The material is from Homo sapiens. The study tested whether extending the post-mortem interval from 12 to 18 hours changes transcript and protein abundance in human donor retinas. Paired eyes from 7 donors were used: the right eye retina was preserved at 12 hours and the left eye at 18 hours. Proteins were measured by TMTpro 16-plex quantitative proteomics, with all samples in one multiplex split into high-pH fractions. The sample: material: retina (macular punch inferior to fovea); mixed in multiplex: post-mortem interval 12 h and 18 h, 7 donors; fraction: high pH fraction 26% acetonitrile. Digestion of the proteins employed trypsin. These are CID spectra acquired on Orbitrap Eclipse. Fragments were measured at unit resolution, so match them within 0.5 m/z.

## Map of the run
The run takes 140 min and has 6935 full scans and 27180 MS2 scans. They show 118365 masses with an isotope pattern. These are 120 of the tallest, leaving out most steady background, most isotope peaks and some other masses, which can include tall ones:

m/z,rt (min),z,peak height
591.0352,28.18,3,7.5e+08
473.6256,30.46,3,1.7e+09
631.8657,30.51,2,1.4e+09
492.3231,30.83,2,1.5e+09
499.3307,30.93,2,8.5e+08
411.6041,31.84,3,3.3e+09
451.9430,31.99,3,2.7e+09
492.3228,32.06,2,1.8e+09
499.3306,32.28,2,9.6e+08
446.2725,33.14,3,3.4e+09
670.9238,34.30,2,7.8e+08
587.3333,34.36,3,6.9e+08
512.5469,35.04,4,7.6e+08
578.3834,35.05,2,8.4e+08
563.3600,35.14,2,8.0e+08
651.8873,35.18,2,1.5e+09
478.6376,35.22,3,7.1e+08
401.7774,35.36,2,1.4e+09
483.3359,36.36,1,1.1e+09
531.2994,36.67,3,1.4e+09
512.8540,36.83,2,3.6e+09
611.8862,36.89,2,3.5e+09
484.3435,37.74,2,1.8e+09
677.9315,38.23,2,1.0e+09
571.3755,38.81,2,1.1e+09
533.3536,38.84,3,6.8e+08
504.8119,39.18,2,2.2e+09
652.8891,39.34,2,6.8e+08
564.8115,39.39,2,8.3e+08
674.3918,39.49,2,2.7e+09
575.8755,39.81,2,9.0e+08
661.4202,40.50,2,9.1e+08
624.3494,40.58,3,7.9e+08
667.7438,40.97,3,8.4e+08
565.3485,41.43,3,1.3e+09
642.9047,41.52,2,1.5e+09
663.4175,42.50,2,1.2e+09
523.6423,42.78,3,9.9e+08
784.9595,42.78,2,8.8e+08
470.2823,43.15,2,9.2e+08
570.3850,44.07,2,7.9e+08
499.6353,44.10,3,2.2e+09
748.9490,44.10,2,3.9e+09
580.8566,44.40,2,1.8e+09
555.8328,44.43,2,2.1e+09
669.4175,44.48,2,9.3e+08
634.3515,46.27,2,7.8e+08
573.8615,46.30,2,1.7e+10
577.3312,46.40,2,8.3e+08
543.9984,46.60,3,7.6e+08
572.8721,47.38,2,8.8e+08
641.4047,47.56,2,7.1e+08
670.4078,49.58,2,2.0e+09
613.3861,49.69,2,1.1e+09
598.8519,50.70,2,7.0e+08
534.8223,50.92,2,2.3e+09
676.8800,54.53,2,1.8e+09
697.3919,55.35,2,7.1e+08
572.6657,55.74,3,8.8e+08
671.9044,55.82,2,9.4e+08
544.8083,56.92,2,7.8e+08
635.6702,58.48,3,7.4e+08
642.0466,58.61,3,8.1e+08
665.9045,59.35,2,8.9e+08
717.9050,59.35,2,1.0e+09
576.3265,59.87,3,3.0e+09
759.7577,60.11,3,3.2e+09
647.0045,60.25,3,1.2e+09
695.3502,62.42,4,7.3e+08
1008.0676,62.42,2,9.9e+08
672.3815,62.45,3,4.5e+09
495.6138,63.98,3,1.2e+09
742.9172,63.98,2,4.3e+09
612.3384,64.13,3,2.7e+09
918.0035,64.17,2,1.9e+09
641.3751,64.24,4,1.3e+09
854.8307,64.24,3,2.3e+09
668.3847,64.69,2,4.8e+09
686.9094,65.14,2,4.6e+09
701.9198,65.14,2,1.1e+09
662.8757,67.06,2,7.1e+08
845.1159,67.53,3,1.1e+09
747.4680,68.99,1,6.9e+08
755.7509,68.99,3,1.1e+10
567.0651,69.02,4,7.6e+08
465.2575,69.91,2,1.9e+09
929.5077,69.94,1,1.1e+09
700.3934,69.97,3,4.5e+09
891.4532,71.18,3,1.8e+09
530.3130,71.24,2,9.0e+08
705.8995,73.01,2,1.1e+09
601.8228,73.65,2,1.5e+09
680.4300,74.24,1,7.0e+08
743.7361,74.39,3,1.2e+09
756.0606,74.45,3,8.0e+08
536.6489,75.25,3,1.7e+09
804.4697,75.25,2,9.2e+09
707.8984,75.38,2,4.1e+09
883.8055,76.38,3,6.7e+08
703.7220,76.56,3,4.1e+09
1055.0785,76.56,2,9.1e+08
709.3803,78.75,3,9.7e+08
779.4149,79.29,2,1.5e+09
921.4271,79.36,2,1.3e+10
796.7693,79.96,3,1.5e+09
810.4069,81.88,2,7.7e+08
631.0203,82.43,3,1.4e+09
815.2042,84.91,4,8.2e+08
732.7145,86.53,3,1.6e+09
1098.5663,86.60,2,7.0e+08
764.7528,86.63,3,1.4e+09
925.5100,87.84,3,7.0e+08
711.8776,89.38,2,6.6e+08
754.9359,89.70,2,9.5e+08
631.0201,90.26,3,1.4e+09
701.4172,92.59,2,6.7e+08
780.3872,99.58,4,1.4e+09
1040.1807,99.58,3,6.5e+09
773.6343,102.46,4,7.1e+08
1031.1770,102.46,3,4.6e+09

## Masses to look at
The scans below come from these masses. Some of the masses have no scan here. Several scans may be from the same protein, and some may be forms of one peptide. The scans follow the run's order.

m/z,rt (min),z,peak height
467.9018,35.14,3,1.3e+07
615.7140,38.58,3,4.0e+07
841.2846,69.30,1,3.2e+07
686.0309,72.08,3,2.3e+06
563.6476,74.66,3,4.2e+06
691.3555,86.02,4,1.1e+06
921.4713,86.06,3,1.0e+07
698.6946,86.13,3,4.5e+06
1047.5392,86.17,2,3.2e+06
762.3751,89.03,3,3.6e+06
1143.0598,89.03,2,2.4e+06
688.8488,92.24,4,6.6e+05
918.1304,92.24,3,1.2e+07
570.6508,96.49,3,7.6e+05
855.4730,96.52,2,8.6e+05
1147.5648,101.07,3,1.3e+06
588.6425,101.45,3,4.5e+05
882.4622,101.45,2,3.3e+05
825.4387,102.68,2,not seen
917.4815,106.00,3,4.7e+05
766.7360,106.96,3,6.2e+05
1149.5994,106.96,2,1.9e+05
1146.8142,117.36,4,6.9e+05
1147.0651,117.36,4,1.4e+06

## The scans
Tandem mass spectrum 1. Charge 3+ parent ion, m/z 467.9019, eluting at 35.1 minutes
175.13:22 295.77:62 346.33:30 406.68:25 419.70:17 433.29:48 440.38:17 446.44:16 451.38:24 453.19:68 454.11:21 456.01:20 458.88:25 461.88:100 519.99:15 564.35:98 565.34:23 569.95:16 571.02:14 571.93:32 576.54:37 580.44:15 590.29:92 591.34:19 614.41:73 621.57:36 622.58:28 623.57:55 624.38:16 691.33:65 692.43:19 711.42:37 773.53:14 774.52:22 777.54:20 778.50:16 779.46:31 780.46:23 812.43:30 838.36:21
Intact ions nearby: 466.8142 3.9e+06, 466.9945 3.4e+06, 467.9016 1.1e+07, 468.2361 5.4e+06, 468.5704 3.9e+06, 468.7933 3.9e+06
Putative IDs:
#1 [TMTpro]-QMFTHYDR (99%)
Annotated peaks:
175.13 22 y1
295.77 62 y4++
346.33 30 y5++
406.68 25 b4++
419.70 17 y6++
433.29 48 b1
440.38 17 none
446.44 16 none
451.38 24 none
453.19 68 y3
454.11 21 y3 M+1
456.01 20 none
458.88 25 none
461.88 100 parent-H2O+++
519.99 15 none
564.35 98 b2
565.34 23 b2 M+1
569.95 16 none
571.02 14 none
571.93 32 none
576.54 37 none
580.44 15 none
590.29 92 y4
591.34 19 y4 M+1
614.41 73 b7++
621.57 36 none
622.58 28 none
623.57 55 none
624.38 16 none
691.33 65 y5
692.43 19 y5 M+1
711.42 37 b3
773.53 14 none
774.52 22 none
777.54 20 none
778.50 16 none
779.46 31 none
780.46 23 none
812.43 30 b4
838.36 21 y6

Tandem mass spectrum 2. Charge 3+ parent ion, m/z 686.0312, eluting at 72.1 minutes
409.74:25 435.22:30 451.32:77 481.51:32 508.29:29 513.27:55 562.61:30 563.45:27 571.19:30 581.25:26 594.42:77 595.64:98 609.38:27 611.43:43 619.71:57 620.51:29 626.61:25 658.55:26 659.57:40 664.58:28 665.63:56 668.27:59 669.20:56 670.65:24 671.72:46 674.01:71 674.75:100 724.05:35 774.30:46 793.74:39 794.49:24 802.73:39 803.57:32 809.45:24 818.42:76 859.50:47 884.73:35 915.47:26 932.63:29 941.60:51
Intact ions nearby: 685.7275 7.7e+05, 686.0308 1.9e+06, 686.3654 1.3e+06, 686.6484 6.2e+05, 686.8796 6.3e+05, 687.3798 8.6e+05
Putative IDs:
#1 [TMTpro]-IYIDSNNNPER[Deamidated]FLR (90%)
Annotated peaks:
409.74 25 y6++
435.22 30 y3
451.32 77 none
481.51 32 none
508.29 29 none
513.27 55 none
562.61 30 none
563.45 27 none
571.19 30 none
581.25 26 b2 or y9++
594.42 77 none
595.64 98 none
609.38 27 none
611.43 43 none
619.71 57 b8++
620.51 29 none
626.61 25 none
658.55 26 none
659.57 40 none
664.58 28 none
665.63 56 none
668.27 59 b9++
669.20 56 none
670.65 24 none
671.72 46 none
674.01 71 none
674.75 100 none
724.05 35 none
774.30 46 none
793.74 39 none
794.49 24 none
802.73 39 none
803.57 32 none
809.45 24 b4
818.42 76 y6
859.50 47 none
884.73 35 none
915.47 26 y7-NH3
932.63 29 y7 or b13-H2O++
941.60 51 b13++

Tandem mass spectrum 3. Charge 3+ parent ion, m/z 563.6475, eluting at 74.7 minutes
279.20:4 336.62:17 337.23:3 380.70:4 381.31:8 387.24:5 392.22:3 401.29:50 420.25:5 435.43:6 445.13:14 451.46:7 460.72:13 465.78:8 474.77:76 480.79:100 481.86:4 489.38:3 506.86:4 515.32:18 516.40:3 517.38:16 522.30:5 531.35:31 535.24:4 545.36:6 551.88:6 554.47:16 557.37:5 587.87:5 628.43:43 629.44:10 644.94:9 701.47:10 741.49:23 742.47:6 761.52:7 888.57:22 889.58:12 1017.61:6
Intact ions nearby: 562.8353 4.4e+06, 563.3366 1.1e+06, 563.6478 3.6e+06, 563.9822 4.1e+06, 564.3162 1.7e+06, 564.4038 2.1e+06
Putative IDs:
#1 [TMTpro]-DHDEFIINLIR (99%)
Annotated peaks:
279.20 4 b2++
336.62 17 b3++
337.23 3 none
380.70 4 none
381.31 8 none
387.24 5 none
392.22 3 a1
401.29 50 y3
420.25 5 b1
435.43 6 none
445.13 14 y7++
451.46 7 none
460.72 13 none
465.78 8 b5-H2O++
474.77 76 b5++
480.79 100 none
481.86 4 none
489.38 3 none
506.86 4 none
515.32 18 y4
516.40 3 y4 M+1
517.38 16 none
522.30 5 b6-H2O++
531.35 31 b6++
535.24 4 none
545.36 6 none
551.88 6 none
554.47 16 none
557.37 5 b2
587.87 5 b7++
628.43 43 y5
629.44 10 y5 M+1
644.94 9 b8++
701.47 10 b9++
741.49 23 y6
742.47 6 y6 M+1
761.52 7 none
888.57 22 y7
889.58 12 y7 M+1
1017.61 6 y8

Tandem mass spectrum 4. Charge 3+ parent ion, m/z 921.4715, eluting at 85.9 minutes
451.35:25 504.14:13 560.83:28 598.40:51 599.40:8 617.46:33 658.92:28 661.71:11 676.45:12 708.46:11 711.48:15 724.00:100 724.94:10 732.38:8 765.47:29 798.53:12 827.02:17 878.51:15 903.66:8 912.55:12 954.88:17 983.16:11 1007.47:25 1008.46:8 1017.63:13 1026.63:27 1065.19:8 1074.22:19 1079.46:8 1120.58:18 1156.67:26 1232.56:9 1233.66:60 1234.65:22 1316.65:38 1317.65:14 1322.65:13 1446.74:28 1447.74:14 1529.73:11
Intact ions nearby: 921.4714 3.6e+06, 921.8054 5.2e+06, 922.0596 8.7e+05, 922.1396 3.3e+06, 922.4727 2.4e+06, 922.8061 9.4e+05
Putative IDs:
#1 [TMTpro]-GQC[Carbamidomethyl]DLELINVC[Carbamidomethyl]N[Deamidated]ENSLFK[TMTpro] (90%)
Annotated peaks:
451.35 25 y1
504.14 13 none
560.83 28 b7++
598.40 51 y2
599.40 8 y2 M+1
617.46 33 b8++
658.92 28 y8++
661.71 11 none
676.45 12 none
708.46 11 y9++
711.48 15 y3
724.00 100 b10++
724.94 10 none
732.38 8 none
765.47 29 b4 or y10++
798.53 12 y4
827.02 17 none
878.51 15 b5 or y12++
903.66 8 none
912.55 12 y5
954.88 17 none
983.16 11 b14++
1007.47 25 b6
1008.46 8 b6 M+1
1017.63 13 b15-H2O++
1026.63 27 b15++
1065.19 8 none
1074.22 19 b16-H2O++
1079.46 8 none
1120.58 18 b7
1156.67 26 y7
1232.56 9 none
1233.66 60 b8
1234.65 22 b8 M+1
1316.65 38 y8
1317.65 14 y8 M+1
1322.65 13 none
1446.74 28 b10
1447.74 14 b10 M+1
1529.73 11 y10

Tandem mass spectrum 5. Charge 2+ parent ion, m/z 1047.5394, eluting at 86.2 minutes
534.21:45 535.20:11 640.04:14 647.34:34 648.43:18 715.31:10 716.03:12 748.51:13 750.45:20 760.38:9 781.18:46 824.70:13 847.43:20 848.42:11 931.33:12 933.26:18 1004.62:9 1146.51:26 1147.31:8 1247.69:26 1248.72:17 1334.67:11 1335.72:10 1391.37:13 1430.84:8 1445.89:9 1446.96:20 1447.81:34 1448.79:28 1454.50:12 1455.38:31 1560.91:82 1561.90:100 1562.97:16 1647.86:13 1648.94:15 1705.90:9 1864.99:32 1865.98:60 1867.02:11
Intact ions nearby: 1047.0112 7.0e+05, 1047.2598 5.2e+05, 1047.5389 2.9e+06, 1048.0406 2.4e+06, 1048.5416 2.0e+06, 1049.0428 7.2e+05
Putative IDs:
#1 [TMTpro]-GSLSVEEQLSLISGC[Carbamidomethyl]PN (99%)
Annotated peaks:
534.21 45 y5
535.20 11 y5 M+1
640.04 14 none
647.34 34 y6
648.43 18 y6 M+1
715.31 10 none
716.03 12 none
748.51 13 b5
750.45 20 none
760.38 9 y7
781.18 46 none
824.70 13 none
847.43 20 y8
848.42 11 y8 M+1
931.33 12 none
933.26 18 none
1004.62 9 none
1146.51 26 none
1147.31 8 none
1247.69 26 b9
1248.72 17 b9 M+1
1334.67 11 b10
1335.72 10 b10 M+1
1391.37 13 none
1430.84 8 b11-NH3
1445.89 9 y13
1446.96 20 none
1447.81 34 b11
1448.79 28 b11 M+1
1454.50 12 none
1455.38 31 none
1560.91 82 b12
1561.90 100 b12 M+1
1562.97 16 none
1647.86 13 b13
1648.94 15 b13 M+1
1705.90 9 none
1864.99 32 b15
1865.98 60 none
1867.02 11 none

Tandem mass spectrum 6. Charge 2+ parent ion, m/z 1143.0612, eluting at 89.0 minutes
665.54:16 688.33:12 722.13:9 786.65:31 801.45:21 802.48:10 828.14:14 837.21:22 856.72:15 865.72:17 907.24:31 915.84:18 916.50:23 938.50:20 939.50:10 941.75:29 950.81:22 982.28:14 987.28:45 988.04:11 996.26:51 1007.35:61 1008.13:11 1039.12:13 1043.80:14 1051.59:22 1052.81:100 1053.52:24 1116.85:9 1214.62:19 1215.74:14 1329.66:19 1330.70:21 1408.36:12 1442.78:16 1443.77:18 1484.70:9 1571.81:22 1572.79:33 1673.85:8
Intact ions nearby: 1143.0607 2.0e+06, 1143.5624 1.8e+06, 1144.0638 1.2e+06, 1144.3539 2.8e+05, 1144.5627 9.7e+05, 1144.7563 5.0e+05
Putative IDs:
#1 [TMTpro]-YGYIHLYDLETGTC[Carbamidomethyl]IY (99%)
Annotated peaks:
665.54 16 none
688.33 12 b3
722.13 9 b9++
786.65 31 b10++
801.45 21 b4
802.48 10 b4 M+1
828.14 14 none
837.21 22 none
856.72 15 none
865.72 17 none
907.24 31 none
915.84 18 none
916.50 23 none
938.50 20 b5
939.50 10 b5 M+1
941.75 29 none
950.81 22 none
982.28 14 none
987.28 45 none
988.04 11 none
996.26 51 b14++
1007.35 61 none
1008.13 11 none
1039.12 13 none
1043.80 14 none
1051.59 22 b6
1052.81 100 b15++
1053.52 24 y9-H2O
1116.85 9 none
1214.62 19 b7
1215.74 14 b7 M+1
1329.66 19 b8
1330.70 21 none
1408.36 12 none
1442.78 16 b9
1443.77 18 none
1484.70 9 y12
1571.81 22 b10
1572.79 33 none
1673.85 8 none

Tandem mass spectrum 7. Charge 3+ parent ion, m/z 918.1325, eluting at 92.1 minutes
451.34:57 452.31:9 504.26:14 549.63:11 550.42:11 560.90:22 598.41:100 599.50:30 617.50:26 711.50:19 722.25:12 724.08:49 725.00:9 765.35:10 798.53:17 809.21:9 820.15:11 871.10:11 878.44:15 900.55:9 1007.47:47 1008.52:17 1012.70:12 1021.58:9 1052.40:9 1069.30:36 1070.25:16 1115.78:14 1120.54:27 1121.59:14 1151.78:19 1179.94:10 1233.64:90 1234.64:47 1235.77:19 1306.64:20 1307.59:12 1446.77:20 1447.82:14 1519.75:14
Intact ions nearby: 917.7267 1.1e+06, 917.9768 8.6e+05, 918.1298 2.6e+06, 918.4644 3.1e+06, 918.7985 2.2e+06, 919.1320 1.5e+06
Compared with scan 4, the neutral mass is about 10.02 Da lighter. Recurring here: scan 4's b8, b8++, b10, b10++, y1, y2, y3 and y4. Moved by the same mass, divided by the ion's charge: scan 4's b15++ to 1021.58, y8 to 1306.64, y10 to 1519.75.
Putative IDs:
#1 [TMTpro]-GQC[Carbamidomethyl]DLELINVC[Trioxidation]NENSLFK[TMTpro] (85%)
Annotated peaks:
451.34 57 y1
452.31 9 y1 M+1
504.26 14 b6++
549.63 11 none
550.42 11 none
560.90 22 b7++
598.41 100 y2
599.50 30 y2 M+1
617.50 26 b8++
711.50 19 y3
722.25 12 none
724.08 49 b10++
725.00 9 none
765.35 10 b4
798.53 17 y4
809.21 9 none
820.15 11 none
871.10 11 none
878.44 15 b5
900.55 9 none
1007.47 47 b6
1008.52 17 b6 M+1
1012.70 12 b15-H2O++
1021.58 9 b15++
1052.40 9 y15++
1069.30 36 b16-H2O++
1070.25 16 none
1115.78 14 none
1120.54 27 b7
1121.59 14 b7 M+1
1151.78 19 b17++
1179.94 10 none
1233.64 90 b8
1234.64 47 b8 M+1
1235.77 19 none
1306.64 20 y8
1307.59 12 y8 M+1
1446.77 20 b10
1447.82 14 b10 M+1
1519.75 14 y10

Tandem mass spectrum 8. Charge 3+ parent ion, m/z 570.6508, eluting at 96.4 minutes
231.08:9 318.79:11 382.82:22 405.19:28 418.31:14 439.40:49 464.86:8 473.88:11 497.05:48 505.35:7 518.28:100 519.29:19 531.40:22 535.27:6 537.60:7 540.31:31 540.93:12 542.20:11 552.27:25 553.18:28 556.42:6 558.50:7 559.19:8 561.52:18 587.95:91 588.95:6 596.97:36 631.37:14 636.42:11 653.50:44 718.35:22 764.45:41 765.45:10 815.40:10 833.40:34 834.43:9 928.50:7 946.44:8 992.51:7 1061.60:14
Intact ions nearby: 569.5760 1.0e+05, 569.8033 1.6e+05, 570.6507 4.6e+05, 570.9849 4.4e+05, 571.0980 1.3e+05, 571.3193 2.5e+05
Putative IDs:
#1 [TMTpro]-IFAQLDSIIDDR (99%)
Annotated peaks:
231.08 9 none
318.79 11 b3++
382.82 22 b4++
405.19 28 y3
418.31 14 b1
439.40 49 b5++
464.86 8 y8-H2O++
473.88 11 y8++
497.05 48 b6++
505.35 7 none
518.28 100 y4
519.29 19 y4 M+1
531.40 22 b7-H2O++
535.27 6 none
537.60 7 none
540.31 31 b7++
540.93 12 none
542.20 11 none
552.27 25 none
553.18 28 none
556.42 6 none
558.50 7 none
559.19 8 none
561.52 18 none
587.95 91 b8-H2O++
588.95 6 none
596.97 36 b8++
631.37 14 y5
636.42 11 b3
653.50 44 b9++
718.35 22 y6
764.45 41 b4
765.45 10 b4 M+1
815.40 10 y7-H2O
833.40 34 y7
834.43 9 y7 M+1
928.50 7 y8-H2O
946.44 8 y8
992.51 7 b6
1061.60 14 b7-H2O

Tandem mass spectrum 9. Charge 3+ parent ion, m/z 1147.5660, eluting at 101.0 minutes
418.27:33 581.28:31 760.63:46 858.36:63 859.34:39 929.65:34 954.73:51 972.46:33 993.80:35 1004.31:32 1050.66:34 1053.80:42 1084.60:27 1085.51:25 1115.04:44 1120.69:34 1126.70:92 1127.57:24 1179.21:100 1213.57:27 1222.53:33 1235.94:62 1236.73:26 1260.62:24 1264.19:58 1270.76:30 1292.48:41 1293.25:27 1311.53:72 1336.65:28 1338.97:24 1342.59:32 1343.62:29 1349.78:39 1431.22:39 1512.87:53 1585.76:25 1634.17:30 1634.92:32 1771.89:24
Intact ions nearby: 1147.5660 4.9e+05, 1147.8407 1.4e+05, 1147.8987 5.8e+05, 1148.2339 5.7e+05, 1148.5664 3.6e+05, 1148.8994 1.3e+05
Putative IDs:
#1 [TMTpro]-LAQM[Oxidation]C[Trioxidation]GLHIVVHADELEELINYYQDR (85%)
Annotated peaks:
418.27 33 b1 or y3
581.28 31 y4
760.63 46 none
858.36 63 y6
859.34 39 y6 M+1
929.65 34 none
954.73 51 y15++
972.46 33 b6
993.80 35 b15++
1004.31 32 y16++
1050.66 34 none
1053.80 42 y17++
1084.60 27 y8
1085.51 25 none
1115.04 44 b17++
1120.69 34 none
1126.70 92 none
1127.57 24 none
1179.21 100 b18++
1213.57 27 y9
1222.53 33 b8
1235.94 62 b19++
1236.73 26 none
1260.62 24 none
1264.19 58 none
1270.76 30 none
1292.48 41 b20++
1293.25 27 none
1311.53 72 none
1336.65 28 none
1338.97 24 y22++
1342.59 32 y10
1343.62 29 y10 M+1
1349.78 39 none
1431.22 39 none
1512.87 53 none
1585.76 25 none
1634.17 30 b25++
1634.92 32 none
1771.89 24 none

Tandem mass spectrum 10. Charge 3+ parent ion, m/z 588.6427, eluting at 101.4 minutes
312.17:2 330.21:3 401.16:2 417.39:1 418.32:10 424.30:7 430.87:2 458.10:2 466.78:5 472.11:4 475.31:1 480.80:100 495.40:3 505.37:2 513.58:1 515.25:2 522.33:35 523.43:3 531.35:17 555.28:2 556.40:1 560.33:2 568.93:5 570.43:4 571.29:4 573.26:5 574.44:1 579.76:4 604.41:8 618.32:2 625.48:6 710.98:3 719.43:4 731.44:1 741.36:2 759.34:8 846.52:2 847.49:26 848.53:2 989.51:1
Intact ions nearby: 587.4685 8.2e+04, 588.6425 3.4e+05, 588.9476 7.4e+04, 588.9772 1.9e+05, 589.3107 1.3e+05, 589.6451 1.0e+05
Putative IDs:
#1 [TMTpro]-LAELEEFINGPNN (90%)
Annotated peaks:
312.17 2 none
330.21 3 none
401.16 2 none
417.39 1 none
418.32 10 b1
424.30 7 none
430.87 2 none
458.10 2 none
466.78 5 none
472.11 4 none
475.31 1 none
480.80 100 none
495.40 3 b6++
505.37 2 none
513.58 1 none
515.25 2 none
522.33 35 none
523.43 3 none
531.35 17 none
555.28 2 none
556.40 1 none
560.33 2 none
568.93 5 b7++
570.43 4 none
571.29 4 none
573.26 5 none
574.44 1 none
579.76 4 none
604.41 8 none
618.32 2 none
625.48 6 b8++
710.98 3 b10++
719.43 4 none
731.44 1 none
741.36 2 none
759.34 8 b11++
846.52 2 none
847.49 26 none
848.53 2 none
989.51 1 b6

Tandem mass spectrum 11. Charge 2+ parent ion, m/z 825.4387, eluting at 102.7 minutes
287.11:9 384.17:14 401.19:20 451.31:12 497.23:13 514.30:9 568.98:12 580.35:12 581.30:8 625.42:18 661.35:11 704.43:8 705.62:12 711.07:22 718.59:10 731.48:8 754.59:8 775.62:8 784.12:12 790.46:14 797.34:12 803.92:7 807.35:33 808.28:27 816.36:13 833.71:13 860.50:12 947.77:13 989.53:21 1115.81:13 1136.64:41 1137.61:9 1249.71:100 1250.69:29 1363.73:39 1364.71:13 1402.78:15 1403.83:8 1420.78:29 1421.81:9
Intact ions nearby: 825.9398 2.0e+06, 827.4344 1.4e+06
Putative IDs:
#1 [TMTpro]-LAELEEFINGPN (99%)
Annotated peaks:
287.11 9 y3
384.17 14 y4-NH3
401.19 20 y4
451.31 12 none
497.23 13 y5-NH3
514.30 9 y5
568.98 12 none
580.35 12 none
581.30 8 none
625.42 18 none
661.35 11 y6
704.43 8 none
705.62 12 none
711.07 22 none
718.59 10 none
731.48 8 b4
754.59 8 none
775.62 8 none
784.12 12 none
790.46 14 y7
797.34 12 none
803.92 7 none
807.35 33 none
808.28 27 none
816.36 13 parent-H2O++
833.71 13 none
860.50 12 b5
947.77 13 none
989.53 21 b6
1115.81 13 none
1136.64 41 b7
1137.61 9 b7 M+1
1249.71 100 b8
1250.69 29 b8 M+1
1363.73 39 b9
1364.71 13 b9 M+1
1402.78 15 b10-H2O
1403.83 8 none
1420.78 29 b10
1421.81 9 b10 M+1

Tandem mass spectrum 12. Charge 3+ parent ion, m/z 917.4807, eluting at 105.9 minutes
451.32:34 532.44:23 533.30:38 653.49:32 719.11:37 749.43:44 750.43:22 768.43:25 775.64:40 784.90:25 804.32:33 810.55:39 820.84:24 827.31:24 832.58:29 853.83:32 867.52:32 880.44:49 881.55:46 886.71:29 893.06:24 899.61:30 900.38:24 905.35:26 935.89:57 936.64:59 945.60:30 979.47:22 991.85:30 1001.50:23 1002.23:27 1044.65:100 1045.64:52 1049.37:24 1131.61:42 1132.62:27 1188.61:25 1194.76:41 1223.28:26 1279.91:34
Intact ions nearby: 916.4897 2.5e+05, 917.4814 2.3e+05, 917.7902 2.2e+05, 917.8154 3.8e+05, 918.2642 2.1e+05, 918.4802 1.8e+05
Putative IDs:
#1 [TMTpro]-LVEEGIVSPSDLDLVMSEGLGMR (90%)
Annotated peaks:
451.32 34 none
532.44 23 none
533.30 38 y5
653.49 32 none
719.11 37 none
749.43 44 y7
750.43 22 y7 M+1
768.43 25 none
775.64 40 b4
784.90 25 none
804.32 33 none
810.55 39 y15++
820.84 24 none
827.31 24 none
832.58 29 b5
853.83 32 y16++
867.52 32 none
880.44 49 y8
881.55 46 none
886.71 29 b14++
893.06 24 none
899.61 30 none
900.38 24 none
905.35 26 none
935.89 57 b15++
936.64 59 none
945.60 30 b6
979.47 22 y9
991.85 30 none
1001.50 23 b16++
1002.23 27 none
1044.65 100 b7
1045.64 52 b7 M+1
1049.37 24 none
1131.61 42 b8
1132.62 27 b8 M+1
1188.61 25 none
1194.76 41 b20++
1223.28 26 b21++
1279.91 34 b22-H2O++

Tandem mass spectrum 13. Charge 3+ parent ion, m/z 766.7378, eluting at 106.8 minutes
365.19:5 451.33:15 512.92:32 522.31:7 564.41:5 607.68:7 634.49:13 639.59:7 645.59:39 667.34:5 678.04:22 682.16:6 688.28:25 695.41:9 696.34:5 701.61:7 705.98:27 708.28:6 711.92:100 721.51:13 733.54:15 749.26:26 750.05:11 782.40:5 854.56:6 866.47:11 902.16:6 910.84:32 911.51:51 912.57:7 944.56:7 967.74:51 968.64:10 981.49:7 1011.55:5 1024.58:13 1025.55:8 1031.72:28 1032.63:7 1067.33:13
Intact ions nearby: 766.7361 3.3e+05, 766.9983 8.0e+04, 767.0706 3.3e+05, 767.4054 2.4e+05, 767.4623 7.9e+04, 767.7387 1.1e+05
Putative IDs:
#1 [TMTpro]-NYISEIQDSPQQLLQAF (90%)
Annotated peaks:
365.19 5 y3
451.33 15 none
512.92 32 b6++
522.31 7 none
564.41 5 b2-H2O
607.68 7 none
634.49 13 b8++
639.59 7 none
645.59 39 none
667.34 5 a3
678.04 22 b9++
682.16 6 none
688.28 25 none
695.41 9 b3
696.34 5 b3 M+1
701.61 7 none
705.98 27 none
708.28 6 none
711.92 100 none
721.51 13 none
733.54 15 none
749.26 26 none
750.05 11 none
782.40 5 b4
854.56 6 b12++
866.47 11 none
902.16 6 b13-H2O++
910.84 32 b13++
911.51 51 b5
912.57 7 b5 M+1
944.56 7 y8
967.74 51 b14++
968.64 10 none
981.49 7 none
1011.55 5 none
1024.58 13 b6
1025.55 8 b6 M+1
1031.72 28 b15++ or y9
1032.63 7 none
1067.33 13 b16++

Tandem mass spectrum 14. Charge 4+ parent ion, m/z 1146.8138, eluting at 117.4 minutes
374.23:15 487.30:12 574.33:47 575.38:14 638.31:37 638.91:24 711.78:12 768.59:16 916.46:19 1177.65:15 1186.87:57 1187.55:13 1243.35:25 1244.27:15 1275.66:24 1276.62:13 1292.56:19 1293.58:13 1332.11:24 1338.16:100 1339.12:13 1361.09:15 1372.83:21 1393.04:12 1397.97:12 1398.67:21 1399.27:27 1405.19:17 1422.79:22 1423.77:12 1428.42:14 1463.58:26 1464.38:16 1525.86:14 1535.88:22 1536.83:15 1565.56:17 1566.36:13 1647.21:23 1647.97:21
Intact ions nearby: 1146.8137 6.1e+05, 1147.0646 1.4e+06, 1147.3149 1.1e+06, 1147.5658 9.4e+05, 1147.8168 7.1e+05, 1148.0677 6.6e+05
Putative IDs:
#1 [TMTpro]-SVNESLNNLFITEEDYQALR[Deamidated]TSIDAYDNFDNISLAQR (35%)
Annotated peaks:
374.23 15 y3
487.30 12 y4
574.33 47 y5
575.38 14 y5 M+1
638.31 37 b9++
638.91 24 none
711.78 12 none
768.59 16 b11++
916.46 19 y8
1177.65 15 y10
1186.87 57 b18++
1187.55 13 none
1243.35 25 b19++
1244.27 15 none
1275.66 24 b9
1276.62 13 b9 M+1
1292.56 19 y11
1293.58 13 y11 M+1
1332.11 24 none
1338.16 100 none
1339.12 13 none
1361.09 15 none
1372.83 21 none
1393.04 12 none
1397.97 12 none
1398.67 21 y36+++
1399.27 27 none
1405.19 17 none
1422.79 22 b10
1423.77 12 b10 M+1
1428.42 14 none
1463.58 26 none
1464.38 16 none
1525.86 14 none
1535.88 22 b11
1536.83 15 b11 M+1
1565.56 17 b25++
1566.36 13 none
1647.21 23 b26++ or y28-NH3++
1647.97 21 none

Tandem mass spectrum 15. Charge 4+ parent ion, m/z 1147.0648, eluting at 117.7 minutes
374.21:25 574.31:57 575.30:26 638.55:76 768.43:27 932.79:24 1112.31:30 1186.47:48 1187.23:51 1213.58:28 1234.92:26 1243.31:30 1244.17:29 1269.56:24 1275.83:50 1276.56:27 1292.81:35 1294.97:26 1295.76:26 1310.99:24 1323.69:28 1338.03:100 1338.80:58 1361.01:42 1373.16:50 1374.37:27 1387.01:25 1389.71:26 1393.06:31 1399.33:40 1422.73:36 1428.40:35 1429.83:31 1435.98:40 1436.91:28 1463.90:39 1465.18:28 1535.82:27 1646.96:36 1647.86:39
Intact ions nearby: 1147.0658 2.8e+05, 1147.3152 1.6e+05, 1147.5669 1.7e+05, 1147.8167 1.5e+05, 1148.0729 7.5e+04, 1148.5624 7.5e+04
Putative IDs:
#1 [TMTpro]-SVNESLNNLFITEEDYQALRTSIDAYDN[Deamidated]FDNISLAQR picked at isotope +1 (20%)
#2 [TMTpro]-SVNESLNNLFITEEDYQALRTSIDAYDNFDN[Deamidated]ISLAQR picked at isotope +1 (20%)
#3 [TMTpro]-SVNESLNNLFITEEDYQ[Deamidated]ALRTSIDAYDNFDNISLAQR picked at isotope +1 (10%)
Annotated peaks, assuming the first:
374.21 25 y3
574.31 57 y5
575.30 26 y5 M+1
638.55 76 b9++
768.43 27 b11++
932.79 24 none
1112.31 30 none
1186.47 48 b18++
1187.23 51 none
1213.58 28 none
1234.92 26 none
1243.31 30 b19++
1244.17 29 none
1269.56 24 none
1275.83 50 b9
1276.56 27 y11-NH3
1292.81 35 none
1294.97 26 none
1295.76 26 none
1310.99 24 none
1323.69 28 none
1338.03 100 none
1338.80 58 none
1361.01 42 none
1373.16 50 none
1374.37 27 none
1387.01 25 none
1389.71 26 none
1393.06 31 none
1399.33 40 none
1422.73 36 b10
1428.40 35 none
1429.83 31 none
1435.98 40 none
1436.91 28 none
1463.90 39 none
1465.18 28 none
1535.82 27 b11
1646.96 36 none
1647.86 39 none

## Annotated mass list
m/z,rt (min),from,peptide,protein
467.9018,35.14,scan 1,[TMTpro]-QMFTHYDR,CLTC
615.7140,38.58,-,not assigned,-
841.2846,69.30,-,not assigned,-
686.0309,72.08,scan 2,[TMTpro]-IYIDSNNNPER[Deamidated]FLR,CLTC
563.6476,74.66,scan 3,[TMTpro]-DHDEFIINLIR,DYNC2H1
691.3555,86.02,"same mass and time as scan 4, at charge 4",[TMTpro]-GQC[Carbamidomethyl]DLELINVC[Carbamidomethyl]N[Deamidated]ENSLFK[TMTpro],CLTC
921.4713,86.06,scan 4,[TMTpro]-GQC[Carbamidomethyl]DLELINVC[Carbamidomethyl]N[Deamidated]ENSLFK[TMTpro],CLTC
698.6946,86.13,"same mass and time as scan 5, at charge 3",[TMTpro]-GSLSVEEQLSLISGC[Carbamidomethyl]PN,CRYL1
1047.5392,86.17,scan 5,[TMTpro]-GSLSVEEQLSLISGC[Carbamidomethyl]PN,CRYL1
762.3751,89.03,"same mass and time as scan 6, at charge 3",[TMTpro]-YGYIHLYDLETGTC[Carbamidomethyl]IY,CLTC
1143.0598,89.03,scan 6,[TMTpro]-YGYIHLYDLETGTC[Carbamidomethyl]IY,CLTC
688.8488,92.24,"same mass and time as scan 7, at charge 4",[TMTpro]-GQC[Carbamidomethyl]DLELINVC[Trioxidation]NENSLFK[TMTpro],CLTC
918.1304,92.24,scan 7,[TMTpro]-GQC[Carbamidomethyl]DLELINVC[Trioxidation]NENSLFK[TMTpro],CLTC
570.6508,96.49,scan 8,[TMTpro]-IFAQLDSIIDDR,CRYL1
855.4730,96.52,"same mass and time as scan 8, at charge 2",[TMTpro]-IFAQLDSIIDDR,CRYL1
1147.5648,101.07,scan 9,[TMTpro]-LAQM[Oxidation]C[Trioxidation]GLHIVVHADELEELINYYQDR,CLTC
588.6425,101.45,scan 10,[TMTpro]-LAELEEFINGPNN,CLTC
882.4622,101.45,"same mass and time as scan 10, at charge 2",[TMTpro]-LAELEEFINGPNN,CLTC
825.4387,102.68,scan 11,[TMTpro]-LAELEEFINGPN,CLTC
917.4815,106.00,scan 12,[TMTpro]-LVEEGIVSPSDLDLVMSEGLGMR,CRYL1
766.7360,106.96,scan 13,[TMTpro]-NYISEIQDSPQQLLQAF,DYNC2H1
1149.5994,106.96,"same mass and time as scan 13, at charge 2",[TMTpro]-NYISEIQDSPQQLLQAF,DYNC2H1
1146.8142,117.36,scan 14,[TMTpro]-SVNESLNNLFITEEDYQALR[Deamidated]TSIDAYDNFDNISLAQR (only a guess),"CLTC, if the peptide is right"
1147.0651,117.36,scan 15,[TMTpro]-SVNESLNNLFITEEDYQALRTSIDAYDN[Deamidated]FDNISLAQR picked at isotope +1 (only a guess),"CLTC, if the peptide is right"

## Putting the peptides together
- Scans 1, 2, 4, 6, 7, 9, 10 and 11: 7 peptides of Clathrin heavy chain 1 (CLTC, Q00610). These scans cover residues 279-294, 603-610, 882-895, 924-941, 1183-1195 and 1268-1293 of its 1675 residues. Scans 14 and 15 may belong here too.
- Scans 3 and 13: 2 peptides of Cytoplasmic dynein 2 heavy chain 1 (DYNC2H1, Q8NCM8). These scans cover residues 405-421 and 2184-2194 of its 4307 residues.
- Scans 5, 8 and 12: 3 peptides of Lambda-crystallin homolog (CRYL1, Q9Y2S2). These scans cover residues 64-80, 105-116 and 209-231 of its 319 residues.